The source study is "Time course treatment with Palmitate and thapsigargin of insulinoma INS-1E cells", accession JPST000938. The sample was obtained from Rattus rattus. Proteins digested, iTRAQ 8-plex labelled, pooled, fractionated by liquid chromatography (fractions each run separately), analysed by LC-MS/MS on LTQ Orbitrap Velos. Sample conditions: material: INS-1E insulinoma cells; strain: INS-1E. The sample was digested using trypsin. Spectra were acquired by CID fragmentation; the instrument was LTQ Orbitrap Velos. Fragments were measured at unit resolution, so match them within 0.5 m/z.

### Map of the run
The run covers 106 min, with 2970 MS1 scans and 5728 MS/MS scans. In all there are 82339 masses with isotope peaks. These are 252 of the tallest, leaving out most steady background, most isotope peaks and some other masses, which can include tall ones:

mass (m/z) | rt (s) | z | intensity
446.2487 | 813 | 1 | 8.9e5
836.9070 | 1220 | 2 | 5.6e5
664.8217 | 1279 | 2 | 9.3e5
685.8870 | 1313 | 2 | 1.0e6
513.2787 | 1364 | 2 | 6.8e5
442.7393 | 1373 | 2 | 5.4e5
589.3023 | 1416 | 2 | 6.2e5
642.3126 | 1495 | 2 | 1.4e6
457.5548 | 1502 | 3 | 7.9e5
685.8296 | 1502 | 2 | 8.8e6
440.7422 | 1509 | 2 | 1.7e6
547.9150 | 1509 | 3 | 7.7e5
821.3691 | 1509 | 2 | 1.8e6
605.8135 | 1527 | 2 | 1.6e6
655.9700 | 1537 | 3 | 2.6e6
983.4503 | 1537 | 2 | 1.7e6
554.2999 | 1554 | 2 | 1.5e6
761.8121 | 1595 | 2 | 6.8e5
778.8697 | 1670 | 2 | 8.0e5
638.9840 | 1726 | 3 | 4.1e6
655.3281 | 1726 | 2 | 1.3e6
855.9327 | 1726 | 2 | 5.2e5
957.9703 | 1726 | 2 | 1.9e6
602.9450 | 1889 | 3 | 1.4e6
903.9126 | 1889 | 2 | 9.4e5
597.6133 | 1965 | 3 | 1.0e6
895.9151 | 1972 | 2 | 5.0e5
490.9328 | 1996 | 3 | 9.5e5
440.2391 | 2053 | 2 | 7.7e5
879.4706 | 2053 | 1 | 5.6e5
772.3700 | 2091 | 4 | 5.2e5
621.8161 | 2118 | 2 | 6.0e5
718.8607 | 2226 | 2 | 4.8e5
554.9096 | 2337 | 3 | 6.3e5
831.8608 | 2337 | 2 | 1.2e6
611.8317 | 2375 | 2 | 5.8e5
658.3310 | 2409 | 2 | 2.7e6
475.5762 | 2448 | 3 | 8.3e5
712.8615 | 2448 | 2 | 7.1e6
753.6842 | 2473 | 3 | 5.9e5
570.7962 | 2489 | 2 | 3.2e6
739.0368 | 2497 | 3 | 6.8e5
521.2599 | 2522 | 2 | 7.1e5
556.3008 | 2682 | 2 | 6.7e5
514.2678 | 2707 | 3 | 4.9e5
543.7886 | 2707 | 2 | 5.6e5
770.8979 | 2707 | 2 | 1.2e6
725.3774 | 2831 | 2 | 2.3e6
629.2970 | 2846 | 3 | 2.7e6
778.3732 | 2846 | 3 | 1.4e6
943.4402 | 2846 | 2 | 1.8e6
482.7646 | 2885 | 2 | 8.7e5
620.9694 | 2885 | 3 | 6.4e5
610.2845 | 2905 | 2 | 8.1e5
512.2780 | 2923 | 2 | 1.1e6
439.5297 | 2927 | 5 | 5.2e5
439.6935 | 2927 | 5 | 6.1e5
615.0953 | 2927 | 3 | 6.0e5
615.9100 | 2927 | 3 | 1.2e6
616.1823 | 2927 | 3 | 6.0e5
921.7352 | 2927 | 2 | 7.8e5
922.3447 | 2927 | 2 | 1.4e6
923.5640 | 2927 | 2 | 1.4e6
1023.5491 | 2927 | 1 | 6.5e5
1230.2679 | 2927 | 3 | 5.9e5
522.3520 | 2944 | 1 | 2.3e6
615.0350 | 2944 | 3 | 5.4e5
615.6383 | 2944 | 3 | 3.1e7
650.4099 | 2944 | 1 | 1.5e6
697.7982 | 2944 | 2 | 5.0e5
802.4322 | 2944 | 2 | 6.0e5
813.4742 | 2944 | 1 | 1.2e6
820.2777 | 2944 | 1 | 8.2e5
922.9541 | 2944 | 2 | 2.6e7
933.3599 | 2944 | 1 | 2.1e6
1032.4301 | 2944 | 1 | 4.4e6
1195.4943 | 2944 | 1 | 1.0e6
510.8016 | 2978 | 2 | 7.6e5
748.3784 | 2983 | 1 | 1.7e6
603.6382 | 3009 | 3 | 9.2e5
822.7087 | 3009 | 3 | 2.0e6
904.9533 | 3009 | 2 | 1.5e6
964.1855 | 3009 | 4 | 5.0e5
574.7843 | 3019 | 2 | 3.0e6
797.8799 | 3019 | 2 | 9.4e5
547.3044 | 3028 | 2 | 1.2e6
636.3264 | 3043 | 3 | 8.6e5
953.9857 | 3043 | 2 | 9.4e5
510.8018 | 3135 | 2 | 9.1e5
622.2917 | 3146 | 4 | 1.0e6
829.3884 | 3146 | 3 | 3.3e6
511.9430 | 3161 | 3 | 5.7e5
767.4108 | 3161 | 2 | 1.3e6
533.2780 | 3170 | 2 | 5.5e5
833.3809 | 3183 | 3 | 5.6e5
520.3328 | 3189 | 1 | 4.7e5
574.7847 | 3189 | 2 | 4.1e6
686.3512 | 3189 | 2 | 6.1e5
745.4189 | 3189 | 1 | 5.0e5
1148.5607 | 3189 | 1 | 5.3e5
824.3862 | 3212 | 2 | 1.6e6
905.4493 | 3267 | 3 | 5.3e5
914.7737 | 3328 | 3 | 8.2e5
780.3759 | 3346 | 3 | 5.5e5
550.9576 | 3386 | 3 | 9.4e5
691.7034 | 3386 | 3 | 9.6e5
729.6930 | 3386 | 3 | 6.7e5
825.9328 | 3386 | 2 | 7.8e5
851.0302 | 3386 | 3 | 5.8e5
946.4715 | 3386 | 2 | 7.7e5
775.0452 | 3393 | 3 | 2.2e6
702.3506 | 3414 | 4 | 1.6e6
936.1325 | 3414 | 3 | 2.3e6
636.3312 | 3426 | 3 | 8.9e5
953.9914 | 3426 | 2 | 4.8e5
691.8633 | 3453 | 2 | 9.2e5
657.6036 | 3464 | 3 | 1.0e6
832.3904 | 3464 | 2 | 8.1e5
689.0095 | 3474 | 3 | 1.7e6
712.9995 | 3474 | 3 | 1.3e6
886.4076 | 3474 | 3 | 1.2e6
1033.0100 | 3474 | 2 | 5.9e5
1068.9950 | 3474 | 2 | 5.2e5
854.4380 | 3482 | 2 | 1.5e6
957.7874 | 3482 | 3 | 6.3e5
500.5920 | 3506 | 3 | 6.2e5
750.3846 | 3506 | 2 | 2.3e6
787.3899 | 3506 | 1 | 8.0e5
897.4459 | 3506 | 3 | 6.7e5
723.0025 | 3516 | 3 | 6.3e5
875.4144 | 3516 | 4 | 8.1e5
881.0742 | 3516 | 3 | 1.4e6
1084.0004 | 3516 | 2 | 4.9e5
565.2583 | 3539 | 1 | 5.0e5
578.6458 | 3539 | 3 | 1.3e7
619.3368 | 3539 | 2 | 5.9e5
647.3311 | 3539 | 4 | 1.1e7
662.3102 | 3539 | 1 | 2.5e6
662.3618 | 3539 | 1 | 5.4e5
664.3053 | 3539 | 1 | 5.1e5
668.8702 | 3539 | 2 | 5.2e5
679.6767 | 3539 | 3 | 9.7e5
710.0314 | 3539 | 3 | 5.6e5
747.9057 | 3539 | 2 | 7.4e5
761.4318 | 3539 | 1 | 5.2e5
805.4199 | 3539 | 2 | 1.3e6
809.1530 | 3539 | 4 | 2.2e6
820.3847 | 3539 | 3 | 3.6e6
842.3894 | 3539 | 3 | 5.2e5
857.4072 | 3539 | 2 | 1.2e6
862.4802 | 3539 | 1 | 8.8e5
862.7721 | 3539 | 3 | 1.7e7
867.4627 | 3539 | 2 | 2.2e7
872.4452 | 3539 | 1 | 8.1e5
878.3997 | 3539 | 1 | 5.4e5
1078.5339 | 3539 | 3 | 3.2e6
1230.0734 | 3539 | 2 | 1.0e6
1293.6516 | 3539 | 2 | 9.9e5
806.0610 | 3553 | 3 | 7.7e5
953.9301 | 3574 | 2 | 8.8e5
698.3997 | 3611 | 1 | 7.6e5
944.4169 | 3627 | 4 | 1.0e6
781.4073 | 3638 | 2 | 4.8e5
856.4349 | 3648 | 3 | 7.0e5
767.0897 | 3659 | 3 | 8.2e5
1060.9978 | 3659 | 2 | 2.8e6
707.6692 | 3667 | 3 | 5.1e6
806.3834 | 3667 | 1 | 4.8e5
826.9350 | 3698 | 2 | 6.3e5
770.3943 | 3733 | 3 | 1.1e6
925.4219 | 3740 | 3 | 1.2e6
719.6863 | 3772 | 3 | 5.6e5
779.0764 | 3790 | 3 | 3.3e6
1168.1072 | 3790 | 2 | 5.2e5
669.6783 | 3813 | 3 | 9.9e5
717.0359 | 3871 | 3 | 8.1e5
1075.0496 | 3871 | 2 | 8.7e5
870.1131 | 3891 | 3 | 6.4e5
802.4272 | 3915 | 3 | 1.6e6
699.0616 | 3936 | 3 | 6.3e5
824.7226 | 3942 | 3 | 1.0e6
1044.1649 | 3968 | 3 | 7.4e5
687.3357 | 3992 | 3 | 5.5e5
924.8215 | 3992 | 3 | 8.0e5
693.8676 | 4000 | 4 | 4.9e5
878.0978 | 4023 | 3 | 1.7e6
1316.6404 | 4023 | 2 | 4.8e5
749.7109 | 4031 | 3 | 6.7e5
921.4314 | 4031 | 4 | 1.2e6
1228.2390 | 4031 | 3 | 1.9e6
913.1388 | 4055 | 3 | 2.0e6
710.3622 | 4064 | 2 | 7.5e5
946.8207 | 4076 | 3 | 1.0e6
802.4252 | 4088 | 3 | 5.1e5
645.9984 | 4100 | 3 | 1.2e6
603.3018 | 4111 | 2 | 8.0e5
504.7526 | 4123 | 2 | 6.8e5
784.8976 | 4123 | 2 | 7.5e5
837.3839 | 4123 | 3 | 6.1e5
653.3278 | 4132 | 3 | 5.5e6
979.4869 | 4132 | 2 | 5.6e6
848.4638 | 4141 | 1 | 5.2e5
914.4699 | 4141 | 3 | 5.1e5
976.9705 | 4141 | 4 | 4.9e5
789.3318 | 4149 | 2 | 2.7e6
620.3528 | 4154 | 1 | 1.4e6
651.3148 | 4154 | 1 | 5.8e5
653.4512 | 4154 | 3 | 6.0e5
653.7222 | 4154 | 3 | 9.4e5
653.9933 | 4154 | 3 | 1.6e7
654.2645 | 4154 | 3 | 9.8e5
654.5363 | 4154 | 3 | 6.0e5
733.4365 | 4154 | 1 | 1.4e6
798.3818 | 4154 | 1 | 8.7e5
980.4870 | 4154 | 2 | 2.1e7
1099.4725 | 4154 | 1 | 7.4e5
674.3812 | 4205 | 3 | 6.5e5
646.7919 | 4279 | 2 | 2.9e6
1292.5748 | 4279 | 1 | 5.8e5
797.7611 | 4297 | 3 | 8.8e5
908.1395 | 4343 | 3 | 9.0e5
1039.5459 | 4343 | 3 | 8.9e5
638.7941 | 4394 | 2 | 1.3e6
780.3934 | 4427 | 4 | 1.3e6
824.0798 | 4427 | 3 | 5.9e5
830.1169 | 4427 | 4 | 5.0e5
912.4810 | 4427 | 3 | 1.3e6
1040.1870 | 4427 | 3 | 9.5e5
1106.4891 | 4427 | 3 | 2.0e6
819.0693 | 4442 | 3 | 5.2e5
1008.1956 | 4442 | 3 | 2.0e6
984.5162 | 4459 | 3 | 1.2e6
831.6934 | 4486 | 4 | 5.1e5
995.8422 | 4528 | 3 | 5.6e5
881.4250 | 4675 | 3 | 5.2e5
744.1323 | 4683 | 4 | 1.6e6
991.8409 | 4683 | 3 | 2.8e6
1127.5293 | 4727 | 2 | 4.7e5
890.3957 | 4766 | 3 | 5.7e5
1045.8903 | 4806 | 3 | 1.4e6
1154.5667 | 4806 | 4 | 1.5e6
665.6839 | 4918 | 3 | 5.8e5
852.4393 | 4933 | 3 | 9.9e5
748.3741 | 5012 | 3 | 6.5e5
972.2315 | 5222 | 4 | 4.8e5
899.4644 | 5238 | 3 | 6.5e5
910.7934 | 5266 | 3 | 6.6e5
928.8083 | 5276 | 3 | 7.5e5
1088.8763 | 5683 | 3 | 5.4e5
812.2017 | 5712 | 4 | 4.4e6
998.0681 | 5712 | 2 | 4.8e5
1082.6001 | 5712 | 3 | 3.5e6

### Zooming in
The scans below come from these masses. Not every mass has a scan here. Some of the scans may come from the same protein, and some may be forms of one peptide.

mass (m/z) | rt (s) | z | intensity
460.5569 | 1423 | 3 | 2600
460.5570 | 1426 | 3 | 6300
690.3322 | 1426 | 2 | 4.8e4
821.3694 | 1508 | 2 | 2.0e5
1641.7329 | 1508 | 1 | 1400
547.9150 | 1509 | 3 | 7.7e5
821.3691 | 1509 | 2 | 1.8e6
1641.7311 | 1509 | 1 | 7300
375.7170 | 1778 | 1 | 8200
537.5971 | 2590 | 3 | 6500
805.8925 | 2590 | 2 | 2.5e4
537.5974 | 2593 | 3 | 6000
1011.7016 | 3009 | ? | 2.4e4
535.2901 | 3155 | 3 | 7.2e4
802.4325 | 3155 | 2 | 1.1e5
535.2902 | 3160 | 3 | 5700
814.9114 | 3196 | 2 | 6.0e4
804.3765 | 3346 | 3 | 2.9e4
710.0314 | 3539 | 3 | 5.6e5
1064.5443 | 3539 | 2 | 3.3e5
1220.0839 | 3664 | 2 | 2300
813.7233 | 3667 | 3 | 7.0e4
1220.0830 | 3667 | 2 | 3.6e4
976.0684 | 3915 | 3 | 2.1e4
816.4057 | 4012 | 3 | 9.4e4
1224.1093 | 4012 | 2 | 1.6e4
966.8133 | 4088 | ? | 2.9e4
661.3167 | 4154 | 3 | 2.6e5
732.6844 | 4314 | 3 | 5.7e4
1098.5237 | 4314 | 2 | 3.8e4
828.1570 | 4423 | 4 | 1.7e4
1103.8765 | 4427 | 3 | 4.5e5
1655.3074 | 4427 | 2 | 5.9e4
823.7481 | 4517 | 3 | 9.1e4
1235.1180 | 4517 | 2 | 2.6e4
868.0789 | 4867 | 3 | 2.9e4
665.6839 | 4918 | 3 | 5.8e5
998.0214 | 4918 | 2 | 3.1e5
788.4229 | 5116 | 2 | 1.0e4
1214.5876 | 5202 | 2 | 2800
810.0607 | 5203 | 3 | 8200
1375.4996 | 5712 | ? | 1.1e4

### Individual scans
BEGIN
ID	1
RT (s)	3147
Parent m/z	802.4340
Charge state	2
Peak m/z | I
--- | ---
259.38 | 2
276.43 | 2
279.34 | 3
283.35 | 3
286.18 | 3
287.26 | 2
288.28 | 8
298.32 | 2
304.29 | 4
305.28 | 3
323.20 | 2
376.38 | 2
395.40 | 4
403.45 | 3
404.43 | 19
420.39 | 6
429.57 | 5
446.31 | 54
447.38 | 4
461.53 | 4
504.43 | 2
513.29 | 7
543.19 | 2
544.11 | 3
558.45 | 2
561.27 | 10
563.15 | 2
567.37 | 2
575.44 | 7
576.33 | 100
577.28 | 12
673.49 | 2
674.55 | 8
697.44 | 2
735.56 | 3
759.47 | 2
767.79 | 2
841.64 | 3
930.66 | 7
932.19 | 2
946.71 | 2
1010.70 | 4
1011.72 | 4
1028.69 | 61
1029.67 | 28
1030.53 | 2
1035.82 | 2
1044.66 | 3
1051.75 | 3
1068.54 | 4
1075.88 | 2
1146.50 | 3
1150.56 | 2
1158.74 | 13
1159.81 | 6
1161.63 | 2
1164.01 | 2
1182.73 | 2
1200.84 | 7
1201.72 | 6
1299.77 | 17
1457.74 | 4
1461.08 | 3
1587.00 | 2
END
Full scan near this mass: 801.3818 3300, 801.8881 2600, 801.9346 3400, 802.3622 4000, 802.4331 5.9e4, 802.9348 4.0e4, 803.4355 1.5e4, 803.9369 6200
Annotated peaks:
276.43	y2
446.31	y4
561.27	y5
674.55	y6
1028.69	y9
1200.84	y11
404.43	b1
461.53	b2
576.33	b3
673.49	b4
930.66	b6
1158.74	b8
259.38	y2-NH3
1010.70	y9-H2O
1182.73	y11-H2O
558.45	b3-H2O
376.38	a1
447.38	y4 iso1
577.28	b3 iso1
1029.67	y9 iso1
1159.81	b8 iso1
1201.72	y11 iso1
Candidate sequences:
1) (itraq8)-VGDPQELN(deam)GITR - 99%

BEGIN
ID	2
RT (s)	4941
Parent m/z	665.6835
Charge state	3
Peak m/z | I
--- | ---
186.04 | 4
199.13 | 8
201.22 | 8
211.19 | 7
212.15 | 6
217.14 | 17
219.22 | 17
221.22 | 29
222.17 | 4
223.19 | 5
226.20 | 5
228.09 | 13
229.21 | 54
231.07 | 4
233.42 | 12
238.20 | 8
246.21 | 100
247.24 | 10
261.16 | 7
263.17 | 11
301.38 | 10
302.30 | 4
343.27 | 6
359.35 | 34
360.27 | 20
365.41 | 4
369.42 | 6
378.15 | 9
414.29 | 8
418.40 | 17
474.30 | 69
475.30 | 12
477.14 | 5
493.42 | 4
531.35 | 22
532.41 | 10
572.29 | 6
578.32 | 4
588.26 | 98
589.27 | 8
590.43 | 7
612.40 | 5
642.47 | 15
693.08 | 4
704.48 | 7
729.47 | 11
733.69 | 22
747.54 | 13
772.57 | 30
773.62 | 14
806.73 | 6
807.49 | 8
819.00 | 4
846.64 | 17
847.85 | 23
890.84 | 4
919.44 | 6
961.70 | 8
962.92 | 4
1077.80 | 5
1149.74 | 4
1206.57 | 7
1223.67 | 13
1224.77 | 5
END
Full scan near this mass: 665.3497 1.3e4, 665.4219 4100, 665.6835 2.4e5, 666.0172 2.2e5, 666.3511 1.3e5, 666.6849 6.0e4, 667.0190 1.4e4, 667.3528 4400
Annotated peaks:
246.21	y2
359.35	y3
474.30	y4
588.26	y5
772.57	y7
919.44	y8
418.40	b1
531.35	b2
747.54	b4
846.64	b5
961.70	b6
1223.67	b8
612.40	b8²⁺
704.48	b10²⁺
819.00	b12²⁺
229.21	y2-NH3
642.47	y6-NH3
729.47	b4-H2O
475.30	y4 iso1
532.41	b2 iso1
589.27	y5 iso1
773.62	y7 iso1
1224.77	b8 iso1
Candidate sequences:
1) (itraq8)-LLDTVDDM(ox)LANDIAR - 99%

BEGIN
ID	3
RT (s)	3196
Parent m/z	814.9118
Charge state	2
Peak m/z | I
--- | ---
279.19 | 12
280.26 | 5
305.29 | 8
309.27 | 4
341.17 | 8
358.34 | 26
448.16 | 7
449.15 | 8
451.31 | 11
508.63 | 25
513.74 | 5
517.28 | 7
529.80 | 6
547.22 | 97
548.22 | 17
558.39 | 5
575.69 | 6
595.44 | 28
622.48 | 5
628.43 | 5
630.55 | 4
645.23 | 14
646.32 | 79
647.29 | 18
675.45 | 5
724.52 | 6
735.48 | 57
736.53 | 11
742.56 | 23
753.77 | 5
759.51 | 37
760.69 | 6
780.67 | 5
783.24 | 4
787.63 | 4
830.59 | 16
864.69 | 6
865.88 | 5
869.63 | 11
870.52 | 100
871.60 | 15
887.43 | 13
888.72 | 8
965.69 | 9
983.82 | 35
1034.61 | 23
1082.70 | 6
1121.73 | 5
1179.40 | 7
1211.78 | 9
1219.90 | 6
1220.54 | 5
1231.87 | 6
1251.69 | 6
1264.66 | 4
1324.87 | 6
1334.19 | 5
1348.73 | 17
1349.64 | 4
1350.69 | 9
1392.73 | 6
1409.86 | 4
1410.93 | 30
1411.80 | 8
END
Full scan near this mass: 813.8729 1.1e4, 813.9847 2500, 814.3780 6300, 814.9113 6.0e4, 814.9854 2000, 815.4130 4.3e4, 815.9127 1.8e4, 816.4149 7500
Annotated peaks:
451.31	y1
508.63	y2
595.44	y3
742.56	y4
870.52	y6
983.82	y7
1082.70	y8
448.16	b3
547.22	b4
646.32	b5
759.51	b6
830.59	b7
887.43	b8
1034.61	b9
1121.73	b10
724.52	y4-H2O
965.69	y7-H2O
628.43	b5-H2O
869.63	b8-H2O
548.22	b4 iso1
647.29	b5 iso1
760.69	b6 iso1
871.60	y6 iso1
Candidate sequences:
1) (ac)-M(ox)EEVVIAGM(ox)SGK(itraq8) - 99%

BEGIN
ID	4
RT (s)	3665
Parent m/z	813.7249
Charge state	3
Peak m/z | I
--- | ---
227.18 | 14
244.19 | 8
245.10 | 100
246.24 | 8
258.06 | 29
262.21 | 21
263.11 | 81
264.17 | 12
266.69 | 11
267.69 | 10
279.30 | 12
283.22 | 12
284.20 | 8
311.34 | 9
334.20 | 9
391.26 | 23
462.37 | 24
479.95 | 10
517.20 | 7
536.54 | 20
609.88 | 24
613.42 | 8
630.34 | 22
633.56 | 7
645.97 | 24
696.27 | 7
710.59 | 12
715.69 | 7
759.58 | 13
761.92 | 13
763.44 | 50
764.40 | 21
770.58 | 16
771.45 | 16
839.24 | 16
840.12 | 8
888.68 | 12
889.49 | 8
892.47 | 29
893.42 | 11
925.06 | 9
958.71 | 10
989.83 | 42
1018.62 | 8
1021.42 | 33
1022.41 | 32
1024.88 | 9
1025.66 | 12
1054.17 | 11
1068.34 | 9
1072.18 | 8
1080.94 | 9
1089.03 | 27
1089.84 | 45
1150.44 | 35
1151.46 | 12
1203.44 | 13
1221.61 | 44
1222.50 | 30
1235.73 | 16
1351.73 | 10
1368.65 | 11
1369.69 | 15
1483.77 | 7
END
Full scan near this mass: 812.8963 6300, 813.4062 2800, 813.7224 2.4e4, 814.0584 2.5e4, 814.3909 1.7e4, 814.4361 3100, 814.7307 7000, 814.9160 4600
Annotated peaks:
263.11	y2
334.20	y3
391.26	y4
462.37	y5
763.44	y8
892.47	y9
1021.42	y10
1150.44	y11
1221.61	y12
1368.65	y13
266.69	b2²⁺
958.71	b6
479.95	b6²⁺
536.54	b7²⁺
609.88	b8²⁺
839.24	b12²⁺
925.06	b14²⁺
989.83	b15²⁺
1089.03	b18²⁺
630.34	y7-H2O
764.40	y8 iso1
893.42	y9 iso1
1151.46	y11 iso1
1222.50	y12 iso1
Candidate sequences:
1) (itraq8)-ARQNALLFAEEEDGEAGAED - 99%

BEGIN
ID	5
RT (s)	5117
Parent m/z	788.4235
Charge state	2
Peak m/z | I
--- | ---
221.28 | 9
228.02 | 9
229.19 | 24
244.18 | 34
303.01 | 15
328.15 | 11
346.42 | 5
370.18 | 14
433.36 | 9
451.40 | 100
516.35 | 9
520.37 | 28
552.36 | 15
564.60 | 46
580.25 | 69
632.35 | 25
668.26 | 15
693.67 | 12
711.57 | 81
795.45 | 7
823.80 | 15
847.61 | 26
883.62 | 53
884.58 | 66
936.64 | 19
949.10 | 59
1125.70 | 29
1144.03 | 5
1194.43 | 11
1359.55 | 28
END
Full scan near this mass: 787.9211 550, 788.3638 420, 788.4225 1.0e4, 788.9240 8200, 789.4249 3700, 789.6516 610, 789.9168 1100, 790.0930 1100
Annotated peaks:
451.40	y1
564.60	y2
711.57	y3
883.62	y5
1144.03	y7
580.25	b4
1125.70	b9
693.67	y3-H2O
847.61	b7-H2O
552.36	a4
433.36	b3 or y1-H2O
Candidate sequences:
1) (ac)-M(ox)DQFITAFLK(itraq8) - 85%

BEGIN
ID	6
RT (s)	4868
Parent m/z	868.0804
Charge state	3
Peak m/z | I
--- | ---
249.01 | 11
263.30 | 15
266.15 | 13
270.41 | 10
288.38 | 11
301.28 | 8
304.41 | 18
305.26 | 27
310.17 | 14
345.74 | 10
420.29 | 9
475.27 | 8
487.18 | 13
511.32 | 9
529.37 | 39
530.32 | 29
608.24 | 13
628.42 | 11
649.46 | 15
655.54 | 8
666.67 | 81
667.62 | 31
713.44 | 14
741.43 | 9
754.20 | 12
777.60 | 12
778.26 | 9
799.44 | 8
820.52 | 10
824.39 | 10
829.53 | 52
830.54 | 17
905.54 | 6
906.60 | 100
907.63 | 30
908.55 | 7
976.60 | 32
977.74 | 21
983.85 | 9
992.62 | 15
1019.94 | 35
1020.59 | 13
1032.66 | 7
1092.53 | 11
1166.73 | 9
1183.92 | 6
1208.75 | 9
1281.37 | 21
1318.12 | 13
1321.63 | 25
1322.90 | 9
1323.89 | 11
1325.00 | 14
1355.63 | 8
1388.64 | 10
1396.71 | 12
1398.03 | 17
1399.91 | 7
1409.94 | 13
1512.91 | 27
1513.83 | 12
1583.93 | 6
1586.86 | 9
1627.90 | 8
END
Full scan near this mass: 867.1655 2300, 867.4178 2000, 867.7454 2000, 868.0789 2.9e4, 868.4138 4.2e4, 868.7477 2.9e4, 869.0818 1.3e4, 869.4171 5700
Annotated peaks:
288.38	y2
529.37	y4
666.67	y5
829.53	y6
976.60	y7
1321.63	y10
1583.93	y12
420.29	b1
777.60	b4
906.60	b5
1166.73	b7
1396.71	b9
511.32	y4-H2O
649.46	y5-NH3
667.62	y5 iso1
830.54	y6 iso1
907.63	b5 iso1
977.74	y7 iso1
Candidate sequences:
1) (itraq8)-DLDEEIFDDDDFYHQLLR - 99%

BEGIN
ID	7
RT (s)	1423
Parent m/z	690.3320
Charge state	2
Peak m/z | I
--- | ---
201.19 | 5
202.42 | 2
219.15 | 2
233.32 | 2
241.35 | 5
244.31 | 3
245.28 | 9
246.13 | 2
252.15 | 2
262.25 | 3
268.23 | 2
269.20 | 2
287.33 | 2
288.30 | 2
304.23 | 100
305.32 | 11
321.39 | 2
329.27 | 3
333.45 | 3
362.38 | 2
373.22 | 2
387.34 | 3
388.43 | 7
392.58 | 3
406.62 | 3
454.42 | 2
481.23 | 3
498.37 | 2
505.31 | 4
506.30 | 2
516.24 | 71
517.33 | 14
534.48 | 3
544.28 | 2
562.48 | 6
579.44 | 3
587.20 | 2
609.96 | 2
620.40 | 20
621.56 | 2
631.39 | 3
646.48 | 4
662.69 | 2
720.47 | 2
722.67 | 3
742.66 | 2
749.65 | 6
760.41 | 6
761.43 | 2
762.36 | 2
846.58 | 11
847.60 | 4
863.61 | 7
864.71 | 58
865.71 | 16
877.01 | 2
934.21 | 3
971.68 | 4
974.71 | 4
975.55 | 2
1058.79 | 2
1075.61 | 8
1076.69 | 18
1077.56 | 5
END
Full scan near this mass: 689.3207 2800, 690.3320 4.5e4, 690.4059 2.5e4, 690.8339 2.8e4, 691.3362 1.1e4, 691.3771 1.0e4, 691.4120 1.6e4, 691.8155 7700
Annotated peaks:
304.23	y2
516.24	y4
631.39	y5
760.41	y6
505.31	b2
620.40	b3
749.65	b4
864.71	b5
1076.69	b7
498.37	y4-H2O
846.58	b5-H2O
517.33	y4 iso1
621.56	b3 iso1
761.43	y6 iso1
847.60	b5-H2O iso1
865.71	b5 iso1
1077.56	b7 iso1
Candidate sequences:
1) (itraq8)-TVDEDPDER - 99%

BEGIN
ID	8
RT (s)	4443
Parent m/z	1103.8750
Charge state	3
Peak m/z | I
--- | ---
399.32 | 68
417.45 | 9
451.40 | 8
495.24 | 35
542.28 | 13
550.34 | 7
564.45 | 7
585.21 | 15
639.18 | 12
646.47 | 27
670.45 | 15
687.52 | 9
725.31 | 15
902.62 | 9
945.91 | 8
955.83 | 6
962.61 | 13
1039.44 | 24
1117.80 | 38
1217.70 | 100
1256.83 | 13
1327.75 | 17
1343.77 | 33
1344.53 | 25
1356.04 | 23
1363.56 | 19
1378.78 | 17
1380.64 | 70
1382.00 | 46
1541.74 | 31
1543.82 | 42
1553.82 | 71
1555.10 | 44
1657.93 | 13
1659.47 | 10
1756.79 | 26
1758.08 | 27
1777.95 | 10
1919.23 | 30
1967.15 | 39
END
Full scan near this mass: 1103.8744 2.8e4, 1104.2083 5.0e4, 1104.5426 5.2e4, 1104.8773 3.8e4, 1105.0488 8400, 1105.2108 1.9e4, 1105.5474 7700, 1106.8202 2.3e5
Annotated peaks:
417.45	y3
687.52	y6
1117.80	y10
1343.77	y12
1553.82	y14
902.62	b5
1217.70	b8
1380.64	b9
1543.82	b10
1657.93	b11
1756.79	b12
1967.15	b14
399.32	y3-H2O
670.45	y6-NH3
550.34	y10-H2O²⁺
Candidate sequences:
1) (itraq8)-LLNQEEGEYYNVPIPEGDEEGNVELR - 90%

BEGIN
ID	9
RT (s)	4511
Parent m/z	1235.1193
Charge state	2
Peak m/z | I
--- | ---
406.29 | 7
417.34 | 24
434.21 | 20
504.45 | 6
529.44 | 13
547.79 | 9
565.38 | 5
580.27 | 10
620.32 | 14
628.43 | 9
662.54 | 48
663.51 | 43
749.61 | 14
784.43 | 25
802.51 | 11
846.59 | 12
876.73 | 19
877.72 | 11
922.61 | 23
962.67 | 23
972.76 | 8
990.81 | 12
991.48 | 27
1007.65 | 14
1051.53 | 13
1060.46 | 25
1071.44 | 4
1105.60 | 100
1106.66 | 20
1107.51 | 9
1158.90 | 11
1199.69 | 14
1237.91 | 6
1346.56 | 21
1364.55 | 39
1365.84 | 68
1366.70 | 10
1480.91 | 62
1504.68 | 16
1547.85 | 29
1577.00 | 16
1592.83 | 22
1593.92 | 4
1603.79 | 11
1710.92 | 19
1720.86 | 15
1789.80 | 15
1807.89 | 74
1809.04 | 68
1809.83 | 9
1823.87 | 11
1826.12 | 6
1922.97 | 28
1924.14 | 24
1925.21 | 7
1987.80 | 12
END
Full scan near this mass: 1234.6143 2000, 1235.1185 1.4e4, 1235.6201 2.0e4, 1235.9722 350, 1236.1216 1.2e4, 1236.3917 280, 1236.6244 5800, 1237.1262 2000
Annotated peaks:
417.34	y3
922.61	y7
1051.53	y8
1364.55	y11
1592.83	y13
1720.86	y14
1807.89	y15
1922.97	y16
434.21	b1
662.54	b3
749.61	b4
1105.60	b7
1547.85	b11
1710.92	b12
1823.87	b13
628.43	y5-H2O
529.44	b2-H2O
406.29	a1
962.67	a6
1106.66	b7 iso1
1593.92	y13 iso1
1809.04	y15 iso1
1924.14	y16 iso1
Candidate sequences:
1) (itraq8)-ELDSQLDEPSEYIQTLER - 98%

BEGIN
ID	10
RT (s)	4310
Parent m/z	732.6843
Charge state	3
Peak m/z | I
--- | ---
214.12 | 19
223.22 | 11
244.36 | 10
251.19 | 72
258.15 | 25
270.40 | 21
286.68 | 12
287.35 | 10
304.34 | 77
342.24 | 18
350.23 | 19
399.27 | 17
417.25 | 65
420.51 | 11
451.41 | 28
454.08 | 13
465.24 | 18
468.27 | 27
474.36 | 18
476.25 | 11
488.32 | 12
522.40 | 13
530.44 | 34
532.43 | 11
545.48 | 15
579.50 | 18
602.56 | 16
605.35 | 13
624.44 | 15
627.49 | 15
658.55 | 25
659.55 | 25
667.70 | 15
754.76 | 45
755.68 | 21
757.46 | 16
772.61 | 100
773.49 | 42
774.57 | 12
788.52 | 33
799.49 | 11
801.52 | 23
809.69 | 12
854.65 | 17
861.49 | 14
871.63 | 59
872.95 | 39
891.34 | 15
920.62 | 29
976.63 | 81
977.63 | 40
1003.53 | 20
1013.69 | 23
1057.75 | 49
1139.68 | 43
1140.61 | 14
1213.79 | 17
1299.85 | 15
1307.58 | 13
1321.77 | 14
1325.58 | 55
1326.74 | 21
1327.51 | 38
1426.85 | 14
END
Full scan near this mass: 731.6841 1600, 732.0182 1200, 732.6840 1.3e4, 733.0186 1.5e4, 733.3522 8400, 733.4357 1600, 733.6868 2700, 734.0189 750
Annotated peaks:
304.34	y2
417.25	y3
530.44	y4
658.55	y5
772.61	y6
871.63	y7
1057.75	y9
861.49	b4
976.63	b5
1139.68	b6
1325.58	b8
854.65	y7-NH3
773.49	y6 iso1
977.63	b5 iso1
1140.61	b6 iso1
1326.74	b8 iso1
Candidate sequences:
1) (itraq8)-YDDYDYGEVNQLLER - 99%

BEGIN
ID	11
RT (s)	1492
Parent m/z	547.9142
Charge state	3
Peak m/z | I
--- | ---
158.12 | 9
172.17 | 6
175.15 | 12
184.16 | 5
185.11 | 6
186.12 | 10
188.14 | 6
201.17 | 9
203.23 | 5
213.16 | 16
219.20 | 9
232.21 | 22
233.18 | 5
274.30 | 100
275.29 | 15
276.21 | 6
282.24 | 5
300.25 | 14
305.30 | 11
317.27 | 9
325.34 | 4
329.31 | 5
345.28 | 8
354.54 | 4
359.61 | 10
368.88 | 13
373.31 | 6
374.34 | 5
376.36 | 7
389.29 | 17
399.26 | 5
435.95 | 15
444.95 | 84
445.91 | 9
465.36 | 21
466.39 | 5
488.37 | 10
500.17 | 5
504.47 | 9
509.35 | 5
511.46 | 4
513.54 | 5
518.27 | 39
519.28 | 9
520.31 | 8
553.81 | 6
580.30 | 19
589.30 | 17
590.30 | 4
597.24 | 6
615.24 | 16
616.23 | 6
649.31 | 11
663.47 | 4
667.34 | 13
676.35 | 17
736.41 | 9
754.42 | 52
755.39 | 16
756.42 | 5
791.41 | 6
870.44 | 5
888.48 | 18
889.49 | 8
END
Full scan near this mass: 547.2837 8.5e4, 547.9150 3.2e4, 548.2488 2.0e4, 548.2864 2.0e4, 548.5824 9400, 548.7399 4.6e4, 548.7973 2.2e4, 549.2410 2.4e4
Annotated peaks:
175.15	y1
274.30	y2
389.29	y3
518.27	y4
589.30	y5
676.35	y6
791.41	y7
888.48	y8
444.95	y8²⁺
488.37	y9²⁺
465.36	b1
580.30	b2
667.34	b3
754.42	b4
158.12	y1-NH3
870.44	y8-H2O
649.31	b3-H2O
736.41	b4-H2O
553.81	b8-H2O²⁺
466.39	b1 iso1
519.28	y4 iso1
590.30	y5 iso1
755.39	b4 iso1
889.49	y8 iso1
Candidate sequences:
1) (itraq8)-C(cam)DSSPDSAEDVR - 99%

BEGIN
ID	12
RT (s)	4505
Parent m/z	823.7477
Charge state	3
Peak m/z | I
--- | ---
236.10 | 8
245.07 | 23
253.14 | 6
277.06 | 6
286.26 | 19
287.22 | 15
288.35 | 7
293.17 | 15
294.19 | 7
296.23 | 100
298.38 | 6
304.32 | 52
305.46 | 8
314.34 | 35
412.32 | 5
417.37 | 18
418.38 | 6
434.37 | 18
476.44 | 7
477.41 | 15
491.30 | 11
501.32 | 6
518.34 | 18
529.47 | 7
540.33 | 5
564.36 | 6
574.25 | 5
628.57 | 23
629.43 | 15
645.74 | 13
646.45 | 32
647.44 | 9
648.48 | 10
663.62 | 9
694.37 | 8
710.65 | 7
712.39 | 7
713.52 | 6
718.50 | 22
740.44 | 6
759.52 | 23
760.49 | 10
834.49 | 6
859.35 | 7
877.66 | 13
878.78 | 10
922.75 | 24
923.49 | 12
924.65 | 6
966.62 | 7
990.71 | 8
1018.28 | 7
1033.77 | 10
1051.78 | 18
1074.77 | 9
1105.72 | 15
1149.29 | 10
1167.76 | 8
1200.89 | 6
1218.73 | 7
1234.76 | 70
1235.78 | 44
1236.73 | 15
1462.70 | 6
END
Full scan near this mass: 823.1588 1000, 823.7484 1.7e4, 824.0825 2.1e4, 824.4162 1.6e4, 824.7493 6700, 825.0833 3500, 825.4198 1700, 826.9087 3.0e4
The same neutral mass as scan 9, in a different charge state and at about the same time. Shared peaks include that scan's b1, b7, y3, y7 and y8.
Annotated peaks:
304.32	y2
417.37	y3
518.34	y4
646.45	y5
759.52	y6
922.75	y7
1051.78	y8
740.44	y12²⁺
434.37	b1
877.66	b5
990.71	b6
1105.72	b7
1234.76	b8
286.26	y2-H2O
501.32	y4-NH3
628.57	y5-H2O
1033.77	y8-H2O
1218.73	y10-NH3
529.47	b2-H2O
1018.28	b15-H2O²⁺
1074.77	b16-H2O²⁺
418.38	y3 iso1
647.44	y5 iso1
760.49	y6 iso1
Candidate sequences:
1) (itraq8)-ELDSQLDEPSEYIQTLER - 99%

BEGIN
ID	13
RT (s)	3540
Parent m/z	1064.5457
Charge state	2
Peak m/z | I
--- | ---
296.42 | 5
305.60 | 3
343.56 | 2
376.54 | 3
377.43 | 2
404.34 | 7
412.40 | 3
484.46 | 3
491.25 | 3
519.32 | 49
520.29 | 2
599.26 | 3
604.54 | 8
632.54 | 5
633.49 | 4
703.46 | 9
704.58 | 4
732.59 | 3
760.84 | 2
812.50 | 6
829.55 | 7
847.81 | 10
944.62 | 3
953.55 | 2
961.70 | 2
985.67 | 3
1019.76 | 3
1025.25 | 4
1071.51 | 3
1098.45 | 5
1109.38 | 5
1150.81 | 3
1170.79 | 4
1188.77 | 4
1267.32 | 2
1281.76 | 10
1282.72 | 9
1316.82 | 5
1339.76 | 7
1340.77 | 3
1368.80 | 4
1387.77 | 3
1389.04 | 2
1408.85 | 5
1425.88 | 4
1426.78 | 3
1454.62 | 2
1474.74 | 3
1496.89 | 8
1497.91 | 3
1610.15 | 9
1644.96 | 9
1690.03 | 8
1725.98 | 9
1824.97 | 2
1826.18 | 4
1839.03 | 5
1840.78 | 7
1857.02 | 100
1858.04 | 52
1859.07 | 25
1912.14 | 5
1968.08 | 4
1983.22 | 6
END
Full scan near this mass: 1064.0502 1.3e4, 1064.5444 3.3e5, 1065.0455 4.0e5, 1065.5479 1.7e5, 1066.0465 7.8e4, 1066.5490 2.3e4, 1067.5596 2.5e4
Annotated peaks:
484.46	y4
812.50	y8
1281.76	y12
1368.80	y13
1425.88	y14
1496.89	y15
1610.15	y16
404.34	b1
519.32	b2
632.54	b3
703.46	b4
847.81	b6
944.62	b7
1316.82	b10
1387.77	b11
1474.74	b12
1644.96	b14
1857.02	b16
1408.85	y14-NH3
829.55	b6-H2O
1170.79	b9-NH3
1839.03	b16-H2O
376.54	a1
604.54	a3
732.59	a5
520.29	b2 iso1
704.58	b4 iso1
1282.72	y12 iso1
1426.78	y14 iso1
1497.91	y15 iso1
1858.04	b16 iso1
Candidate sequences:
1) (itraq8)-VDLAGSPDQEASGLPDPR - 99%

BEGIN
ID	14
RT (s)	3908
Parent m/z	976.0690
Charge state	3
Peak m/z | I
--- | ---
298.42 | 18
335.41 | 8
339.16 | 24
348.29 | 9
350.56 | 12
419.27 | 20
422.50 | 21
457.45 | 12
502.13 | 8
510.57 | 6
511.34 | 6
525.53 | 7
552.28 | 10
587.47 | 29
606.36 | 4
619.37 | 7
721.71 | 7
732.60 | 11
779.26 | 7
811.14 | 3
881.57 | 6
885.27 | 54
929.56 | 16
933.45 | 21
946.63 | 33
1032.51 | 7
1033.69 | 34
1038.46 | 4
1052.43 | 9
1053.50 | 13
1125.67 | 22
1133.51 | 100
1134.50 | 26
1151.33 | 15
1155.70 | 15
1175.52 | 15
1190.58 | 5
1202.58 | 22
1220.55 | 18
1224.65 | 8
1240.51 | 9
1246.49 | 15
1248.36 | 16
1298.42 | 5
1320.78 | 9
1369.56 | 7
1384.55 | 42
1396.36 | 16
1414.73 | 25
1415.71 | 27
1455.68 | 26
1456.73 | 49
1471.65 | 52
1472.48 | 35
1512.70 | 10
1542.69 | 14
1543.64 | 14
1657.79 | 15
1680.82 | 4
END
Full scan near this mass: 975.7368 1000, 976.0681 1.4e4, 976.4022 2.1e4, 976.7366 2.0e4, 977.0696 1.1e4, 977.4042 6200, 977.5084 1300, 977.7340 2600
Annotated peaks:
335.41	y2
885.27	y6
1032.51	y7
1133.51	y8
1246.49	y9
1414.73	y11
1471.65	y12
1542.69	y13
606.36	b3
1384.55	b10
1455.68	b11
1512.70	b12
1680.82	b14
1134.50	y8 iso1
1415.71	y11 iso1
1472.48	y12 iso1
1543.64	y13 iso1
Candidate sequences:
1) (itraq8)-GEDGM(ox)C(cam)M(ox)GPLAGPALTFDDC(cam)C(cam)C(cam)R - 90%

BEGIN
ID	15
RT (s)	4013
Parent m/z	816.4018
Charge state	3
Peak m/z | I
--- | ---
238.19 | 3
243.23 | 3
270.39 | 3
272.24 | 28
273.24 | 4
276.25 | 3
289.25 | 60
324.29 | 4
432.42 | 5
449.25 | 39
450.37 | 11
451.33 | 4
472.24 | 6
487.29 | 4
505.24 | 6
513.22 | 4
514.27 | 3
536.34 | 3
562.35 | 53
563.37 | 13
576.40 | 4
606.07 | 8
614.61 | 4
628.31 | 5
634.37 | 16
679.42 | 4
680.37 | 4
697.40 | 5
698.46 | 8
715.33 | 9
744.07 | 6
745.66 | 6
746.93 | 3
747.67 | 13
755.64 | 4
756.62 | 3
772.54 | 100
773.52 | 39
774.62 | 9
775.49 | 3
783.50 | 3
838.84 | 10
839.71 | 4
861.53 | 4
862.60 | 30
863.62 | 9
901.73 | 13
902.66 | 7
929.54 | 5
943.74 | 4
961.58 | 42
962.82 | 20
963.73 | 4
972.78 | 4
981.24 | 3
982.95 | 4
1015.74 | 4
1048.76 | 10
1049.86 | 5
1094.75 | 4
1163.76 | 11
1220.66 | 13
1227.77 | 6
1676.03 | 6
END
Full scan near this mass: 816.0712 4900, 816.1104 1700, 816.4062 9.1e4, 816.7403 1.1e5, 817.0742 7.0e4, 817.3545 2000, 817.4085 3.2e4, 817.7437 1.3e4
Annotated peaks:
289.25	y2
449.25	y3
562.35	y4
772.54	y6
901.73	y7
1015.74	y8
1227.77	y10
614.61	y10²⁺
744.07	y13²⁺
505.24	b2
634.37	b3
747.67	b4
862.60	b5
961.58	b6
1048.76	b7
1163.76	b8
1220.66	b9
1676.03	b13
838.84	b13²⁺
272.24	y2-NH3
450.37	y3 iso1
563.37	y4 iso1
773.52	y6 iso1
863.62	b5 iso1
902.66	y7 iso1
1049.86	b7 iso1
Candidate sequences:
1) (itraq8)-SIELDVSDGPDNEPILC(cam)NR - 99%

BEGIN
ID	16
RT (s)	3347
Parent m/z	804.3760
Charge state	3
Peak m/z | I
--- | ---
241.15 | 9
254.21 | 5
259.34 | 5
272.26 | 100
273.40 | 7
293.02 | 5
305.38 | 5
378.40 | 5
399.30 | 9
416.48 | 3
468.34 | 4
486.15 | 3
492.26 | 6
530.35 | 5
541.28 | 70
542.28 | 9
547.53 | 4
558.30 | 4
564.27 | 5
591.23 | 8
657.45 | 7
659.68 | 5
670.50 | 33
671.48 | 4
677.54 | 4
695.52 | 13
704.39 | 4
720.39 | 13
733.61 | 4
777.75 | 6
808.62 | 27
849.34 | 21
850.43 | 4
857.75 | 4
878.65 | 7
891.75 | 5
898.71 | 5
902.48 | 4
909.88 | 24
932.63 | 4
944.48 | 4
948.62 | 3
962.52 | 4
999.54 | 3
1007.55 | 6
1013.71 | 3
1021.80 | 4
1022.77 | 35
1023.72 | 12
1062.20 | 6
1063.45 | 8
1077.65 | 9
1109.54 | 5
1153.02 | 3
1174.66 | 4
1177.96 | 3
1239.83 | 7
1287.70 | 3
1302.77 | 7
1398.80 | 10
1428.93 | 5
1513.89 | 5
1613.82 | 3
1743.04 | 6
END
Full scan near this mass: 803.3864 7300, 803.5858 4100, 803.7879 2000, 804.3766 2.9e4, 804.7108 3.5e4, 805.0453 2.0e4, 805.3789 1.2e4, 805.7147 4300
Annotated peaks:
272.26	y2
541.28	y5
670.50	y6
898.71	y8
1013.71	y9
1302.77	y11
808.62	b5
1022.77	b7
1398.80	b10
1513.89	b11
677.54	b4-H2O
695.52	b4 or y12²⁺
542.28	y5 iso1
671.48	y6 iso1
1023.72	b7 iso1
Candidate sequences:
1) (itraq8)-SSSEITLSEC(cam)DVEEPGDPR - 99%

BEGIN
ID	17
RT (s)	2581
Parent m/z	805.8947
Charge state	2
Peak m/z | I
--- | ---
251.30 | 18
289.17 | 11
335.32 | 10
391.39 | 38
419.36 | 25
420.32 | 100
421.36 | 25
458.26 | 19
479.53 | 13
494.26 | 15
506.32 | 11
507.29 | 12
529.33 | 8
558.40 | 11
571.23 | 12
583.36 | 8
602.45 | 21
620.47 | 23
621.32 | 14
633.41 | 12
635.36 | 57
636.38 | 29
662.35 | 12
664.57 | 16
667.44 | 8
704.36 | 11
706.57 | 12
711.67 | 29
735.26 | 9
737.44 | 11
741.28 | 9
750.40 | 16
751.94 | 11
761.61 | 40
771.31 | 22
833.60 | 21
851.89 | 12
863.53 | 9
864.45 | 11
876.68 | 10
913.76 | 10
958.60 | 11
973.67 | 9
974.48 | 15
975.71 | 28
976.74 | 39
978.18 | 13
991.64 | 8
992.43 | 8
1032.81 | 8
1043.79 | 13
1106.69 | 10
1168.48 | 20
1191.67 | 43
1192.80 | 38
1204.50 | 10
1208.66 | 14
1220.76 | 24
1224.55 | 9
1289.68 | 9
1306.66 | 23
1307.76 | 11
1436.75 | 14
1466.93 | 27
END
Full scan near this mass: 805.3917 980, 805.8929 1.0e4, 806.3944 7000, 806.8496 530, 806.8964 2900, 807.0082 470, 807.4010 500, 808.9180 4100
Annotated peaks:
391.39	y3
506.32	y4
635.36	y5
750.40	y6
863.53	y7
991.64	y8
1191.67	y10
420.32	b1
507.29	b2
620.47	b3
976.74	b6
1220.76	b8
1436.75	b10
974.48	y8-NH3
602.45	b3-H2O
958.60	b6-H2O
1289.68	b9-H2O
833.60	a5
421.36	b1 iso1
636.38	y5 iso1
1192.80	y10 iso1
Candidate sequences:
1) (itraq8)-DSIQLDEDSER - 99%

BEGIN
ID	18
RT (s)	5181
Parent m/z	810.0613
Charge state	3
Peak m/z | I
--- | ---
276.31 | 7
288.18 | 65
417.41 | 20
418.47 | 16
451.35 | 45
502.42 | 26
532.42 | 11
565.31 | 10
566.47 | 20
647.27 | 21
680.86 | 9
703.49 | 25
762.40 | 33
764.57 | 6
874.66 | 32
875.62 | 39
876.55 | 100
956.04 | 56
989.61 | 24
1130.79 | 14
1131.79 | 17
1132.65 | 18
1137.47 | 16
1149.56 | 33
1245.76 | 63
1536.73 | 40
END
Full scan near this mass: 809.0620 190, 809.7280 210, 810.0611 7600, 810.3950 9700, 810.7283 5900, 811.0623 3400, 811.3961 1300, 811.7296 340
Annotated peaks:
288.18	y2
417.41	y3
532.42	y4
647.27	y5
762.40	y6
875.62	y7
989.61	y8
1149.56	y9
565.31	b2
874.66	b5
502.42	b6²⁺
1132.65	b7
566.47	y9-H2O²⁺
Candidate sequences:
1) (itraq8)-LM(ox)PLVEEFC(cam)NLDDDELR - 99%

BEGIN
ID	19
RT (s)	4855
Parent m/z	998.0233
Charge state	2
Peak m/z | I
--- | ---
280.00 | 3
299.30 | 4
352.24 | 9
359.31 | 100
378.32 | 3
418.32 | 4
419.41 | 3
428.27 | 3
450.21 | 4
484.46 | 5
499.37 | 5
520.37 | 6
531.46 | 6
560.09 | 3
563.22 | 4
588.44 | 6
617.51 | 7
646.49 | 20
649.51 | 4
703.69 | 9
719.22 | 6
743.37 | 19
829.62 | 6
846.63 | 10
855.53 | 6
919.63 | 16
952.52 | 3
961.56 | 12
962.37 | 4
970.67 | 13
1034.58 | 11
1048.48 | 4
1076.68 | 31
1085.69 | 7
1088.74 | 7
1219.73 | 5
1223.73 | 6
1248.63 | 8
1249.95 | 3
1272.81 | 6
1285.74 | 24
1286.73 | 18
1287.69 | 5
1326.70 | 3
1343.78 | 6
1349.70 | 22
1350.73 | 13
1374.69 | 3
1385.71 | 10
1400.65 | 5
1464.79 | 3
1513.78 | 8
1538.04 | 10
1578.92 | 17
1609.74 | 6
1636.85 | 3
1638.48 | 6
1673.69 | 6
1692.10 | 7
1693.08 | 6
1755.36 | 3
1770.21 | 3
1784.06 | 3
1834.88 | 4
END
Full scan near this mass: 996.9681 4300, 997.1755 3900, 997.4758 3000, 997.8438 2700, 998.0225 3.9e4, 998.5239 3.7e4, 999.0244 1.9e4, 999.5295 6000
Same neutral mass as scan 2, in a different charge state. Recurring here: scan 2's b1, b2, b5, b6, b8, y3, y5 and y8.
Annotated peaks:
359.31	y3
588.44	y5
919.63	y8
1034.58	y9
1248.63	y11
1349.70	y12
1464.79	y13
418.32	b1
531.46	b2
646.49	b3
846.63	b5
961.56	b6
1076.68	b7
1223.73	b8
1636.85	b12
829.62	b5-NH3
962.37	b6 iso1
1350.73	y12 iso1
Candidate sequences:
1) (itraq8)-LLDTVDDM(ox)LANDIAR - 99%

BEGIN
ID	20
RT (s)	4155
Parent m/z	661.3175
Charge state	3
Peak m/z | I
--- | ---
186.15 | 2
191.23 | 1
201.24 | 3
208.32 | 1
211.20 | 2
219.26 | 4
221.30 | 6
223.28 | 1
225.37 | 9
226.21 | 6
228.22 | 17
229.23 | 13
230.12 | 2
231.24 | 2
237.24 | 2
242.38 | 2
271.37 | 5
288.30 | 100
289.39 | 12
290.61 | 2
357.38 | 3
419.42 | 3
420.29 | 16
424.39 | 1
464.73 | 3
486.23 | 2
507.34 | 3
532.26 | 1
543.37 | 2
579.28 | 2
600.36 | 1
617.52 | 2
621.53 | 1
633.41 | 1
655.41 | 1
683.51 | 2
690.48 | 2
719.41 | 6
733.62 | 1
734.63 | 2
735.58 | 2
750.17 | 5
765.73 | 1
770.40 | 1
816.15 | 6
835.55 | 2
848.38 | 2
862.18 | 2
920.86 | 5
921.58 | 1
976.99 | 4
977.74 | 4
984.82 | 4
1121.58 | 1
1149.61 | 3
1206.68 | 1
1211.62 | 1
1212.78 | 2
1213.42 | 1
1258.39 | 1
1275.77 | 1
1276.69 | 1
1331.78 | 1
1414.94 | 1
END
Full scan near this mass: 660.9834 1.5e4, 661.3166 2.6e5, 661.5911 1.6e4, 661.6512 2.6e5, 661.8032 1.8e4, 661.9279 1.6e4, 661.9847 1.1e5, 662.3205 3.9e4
Annotated peaks: -
Candidate sequences: no confident match

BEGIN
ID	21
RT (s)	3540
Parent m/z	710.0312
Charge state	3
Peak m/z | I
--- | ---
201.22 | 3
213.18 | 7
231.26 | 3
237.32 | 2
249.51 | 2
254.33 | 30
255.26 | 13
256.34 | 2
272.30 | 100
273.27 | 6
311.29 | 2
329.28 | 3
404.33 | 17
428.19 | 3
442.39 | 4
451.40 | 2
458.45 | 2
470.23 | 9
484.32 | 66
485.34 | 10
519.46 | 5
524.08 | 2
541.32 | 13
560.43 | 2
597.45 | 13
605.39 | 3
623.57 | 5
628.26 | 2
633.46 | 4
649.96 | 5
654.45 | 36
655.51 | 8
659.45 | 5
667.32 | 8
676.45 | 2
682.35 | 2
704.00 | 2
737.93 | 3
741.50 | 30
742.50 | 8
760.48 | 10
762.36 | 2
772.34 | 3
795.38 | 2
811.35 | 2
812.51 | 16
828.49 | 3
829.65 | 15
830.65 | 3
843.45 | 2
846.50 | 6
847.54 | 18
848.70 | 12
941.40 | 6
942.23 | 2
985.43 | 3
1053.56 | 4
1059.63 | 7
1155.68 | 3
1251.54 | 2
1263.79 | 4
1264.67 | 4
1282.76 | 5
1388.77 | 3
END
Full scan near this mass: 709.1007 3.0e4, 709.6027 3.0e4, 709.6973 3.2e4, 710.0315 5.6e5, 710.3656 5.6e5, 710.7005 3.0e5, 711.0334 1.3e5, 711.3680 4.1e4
The same neutral mass as scan 13, at another charge and at about the same time. Shared peaks include that scan's b1, b2, b6, y4 and y8.
Annotated peaks:
272.30	y2
484.32	y4
597.45	y5
654.45	y6
741.50	y7
812.51	y8
941.40	y9
404.33	b1
519.46	b2
760.48	b5
847.54	b6
1059.63	b8
737.93	b12²⁺
254.33	y2-H2O
795.38	y8-NH3
829.65	b6-H2O
649.96	b10-H2O²⁺
485.34	y4 iso1
655.51	y6 iso1
830.65	b6-H2O iso1
848.70	b6 iso1
942.23	y9 iso1
Candidate sequences:
1) (itraq8)-VDLAGSPDQEASGLPDPR - 99%

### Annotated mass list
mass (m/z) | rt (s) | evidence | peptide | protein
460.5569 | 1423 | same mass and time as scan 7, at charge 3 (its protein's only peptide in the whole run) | (itraq8)-TVDEDPDER | Atf7 (rests on one peptide)
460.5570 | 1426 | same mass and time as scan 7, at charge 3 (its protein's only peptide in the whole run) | (itraq8)-TVDEDPDER | Atf7 (rests on one peptide)
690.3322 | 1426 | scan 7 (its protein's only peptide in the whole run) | (itraq8)-TVDEDPDER | Atf7 (rests on one peptide)
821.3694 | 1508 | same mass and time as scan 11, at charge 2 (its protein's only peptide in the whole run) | (itraq8)-C(cam)DSSPDSAEDVR | AHSG of Bos taurus, a contaminant (rests on one peptide)
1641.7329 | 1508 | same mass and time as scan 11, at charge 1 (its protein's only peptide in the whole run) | (itraq8)-C(cam)DSSPDSAEDVR | AHSG of Bos taurus, a contaminant (rests on one peptide)
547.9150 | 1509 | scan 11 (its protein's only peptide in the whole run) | (itraq8)-C(cam)DSSPDSAEDVR | AHSG of Bos taurus, a contaminant (rests on one peptide)
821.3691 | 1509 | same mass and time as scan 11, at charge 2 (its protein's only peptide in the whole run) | (itraq8)-C(cam)DSSPDSAEDVR | AHSG of Bos taurus, a contaminant (rests on one peptide)
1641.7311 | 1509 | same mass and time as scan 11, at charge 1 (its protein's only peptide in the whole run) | (itraq8)-C(cam)DSSPDSAEDVR | AHSG of Bos taurus, a contaminant (rests on one peptide)
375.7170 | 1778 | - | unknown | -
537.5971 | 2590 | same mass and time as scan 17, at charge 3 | (itraq8)-DSIQLDEDSER | Cand2
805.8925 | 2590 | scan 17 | (itraq8)-DSIQLDEDSER | Cand2
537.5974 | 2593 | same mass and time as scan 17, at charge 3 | (itraq8)-DSIQLDEDSER | Cand2
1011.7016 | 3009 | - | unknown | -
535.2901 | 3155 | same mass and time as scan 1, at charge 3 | (itraq8)-VGDPQELN(deam)GITR | Fasn
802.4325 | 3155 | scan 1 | (itraq8)-VGDPQELN(deam)GITR | Fasn
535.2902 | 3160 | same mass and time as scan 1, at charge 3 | (itraq8)-VGDPQELN(deam)GITR | Fasn
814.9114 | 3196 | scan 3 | (ac)-M(ox)EEVVIAGM(ox)SGK(itraq8) | Fasn
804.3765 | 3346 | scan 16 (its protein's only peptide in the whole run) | (itraq8)-SSSEITLSEC(cam)DVEEPGDPR | Sipa1l3 (rests on one peptide)
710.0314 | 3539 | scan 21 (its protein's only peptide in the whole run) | (itraq8)-VDLAGSPDQEASGLPDPR | Gpsm1 (rests on one peptide)
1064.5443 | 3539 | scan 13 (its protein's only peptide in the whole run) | (itraq8)-VDLAGSPDQEASGLPDPR | Gpsm1 (rests on one peptide)
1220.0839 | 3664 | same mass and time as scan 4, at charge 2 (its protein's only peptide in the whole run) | (itraq8)-ARQNALLFAEEEDGEAGAED | Vgf (rests on one peptide)
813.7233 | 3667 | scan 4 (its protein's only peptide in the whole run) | (itraq8)-ARQNALLFAEEEDGEAGAED | Vgf (rests on one peptide)
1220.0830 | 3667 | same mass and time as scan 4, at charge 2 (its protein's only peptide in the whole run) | (itraq8)-ARQNALLFAEEEDGEAGAED | Vgf (rests on one peptide)
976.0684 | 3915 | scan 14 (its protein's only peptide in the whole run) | (itraq8)-GEDGM(ox)C(cam)M(ox)GPLAGPALTFDDC(cam)C(cam)C(cam)R | Ltbp3 (rests on one peptide)
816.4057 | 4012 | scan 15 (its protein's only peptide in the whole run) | (itraq8)-SIELDVSDGPDNEPILC(cam)NR | Plcl1 (rests on one peptide)
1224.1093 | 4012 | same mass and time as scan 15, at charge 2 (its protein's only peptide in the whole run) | (itraq8)-SIELDVSDGPDNEPILC(cam)NR | Plcl1 (rests on one peptide)
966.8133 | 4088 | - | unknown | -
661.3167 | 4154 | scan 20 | unknown | -
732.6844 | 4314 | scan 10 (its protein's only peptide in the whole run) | (itraq8)-YDDYDYGEVNQLLER | Sesn3 (rests on one peptide)
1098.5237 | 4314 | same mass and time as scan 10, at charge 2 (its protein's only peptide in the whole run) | (itraq8)-YDDYDYGEVNQLLER | Sesn3 (rests on one peptide)
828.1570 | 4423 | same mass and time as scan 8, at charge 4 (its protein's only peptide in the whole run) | (itraq8)-LLNQEEGEYYNVPIPEGDEEGNVELR | Prkca (rests on one peptide)
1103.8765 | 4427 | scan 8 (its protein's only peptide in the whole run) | (itraq8)-LLNQEEGEYYNVPIPEGDEEGNVELR | Prkca (rests on one peptide)
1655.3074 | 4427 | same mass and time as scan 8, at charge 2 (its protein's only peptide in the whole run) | (itraq8)-LLNQEEGEYYNVPIPEGDEEGNVELR | Prkca (rests on one peptide)
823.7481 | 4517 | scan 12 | (itraq8)-ELDSQLDEPSEYIQTLER | Nup98
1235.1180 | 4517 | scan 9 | (itraq8)-ELDSQLDEPSEYIQTLER | Nup98
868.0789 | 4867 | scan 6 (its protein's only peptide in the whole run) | (itraq8)-DLDEEIFDDDDFYHQLLR | Aatf (rests on one peptide)
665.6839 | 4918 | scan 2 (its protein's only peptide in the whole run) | (itraq8)-LLDTVDDM(ox)LANDIAR | Ehd1 (rests on one peptide)
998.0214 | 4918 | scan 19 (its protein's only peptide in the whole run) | (itraq8)-LLDTVDDM(ox)LANDIAR | Ehd1 (rests on one peptide)
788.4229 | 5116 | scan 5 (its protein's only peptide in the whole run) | (ac)-M(ox)DQFITAFLK(itraq8) | Ifi47 (rests on one peptide)
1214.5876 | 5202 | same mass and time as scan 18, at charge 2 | (itraq8)-LM(ox)PLVEEFC(cam)NLDDDELR | Cand2
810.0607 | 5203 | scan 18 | (itraq8)-LM(ox)PLVEEFC(cam)NLDDDELR | Cand2
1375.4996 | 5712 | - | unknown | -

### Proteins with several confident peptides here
- Scans 1 and 3: 2 peptides of Fatty acid synthase (Fasn, P12785, Rattus norvegicus). These scans cover residues 1-12 and 299-310 of its 2505 residues.
- Scans 17 and 18: 2 peptides of Cullin-associated NEDD8-dissociated protein 2 (Cand2, Q9R0L4, Rattus norvegicus). These scans cover residues 75-85 and 297-313 of its 1273 residues.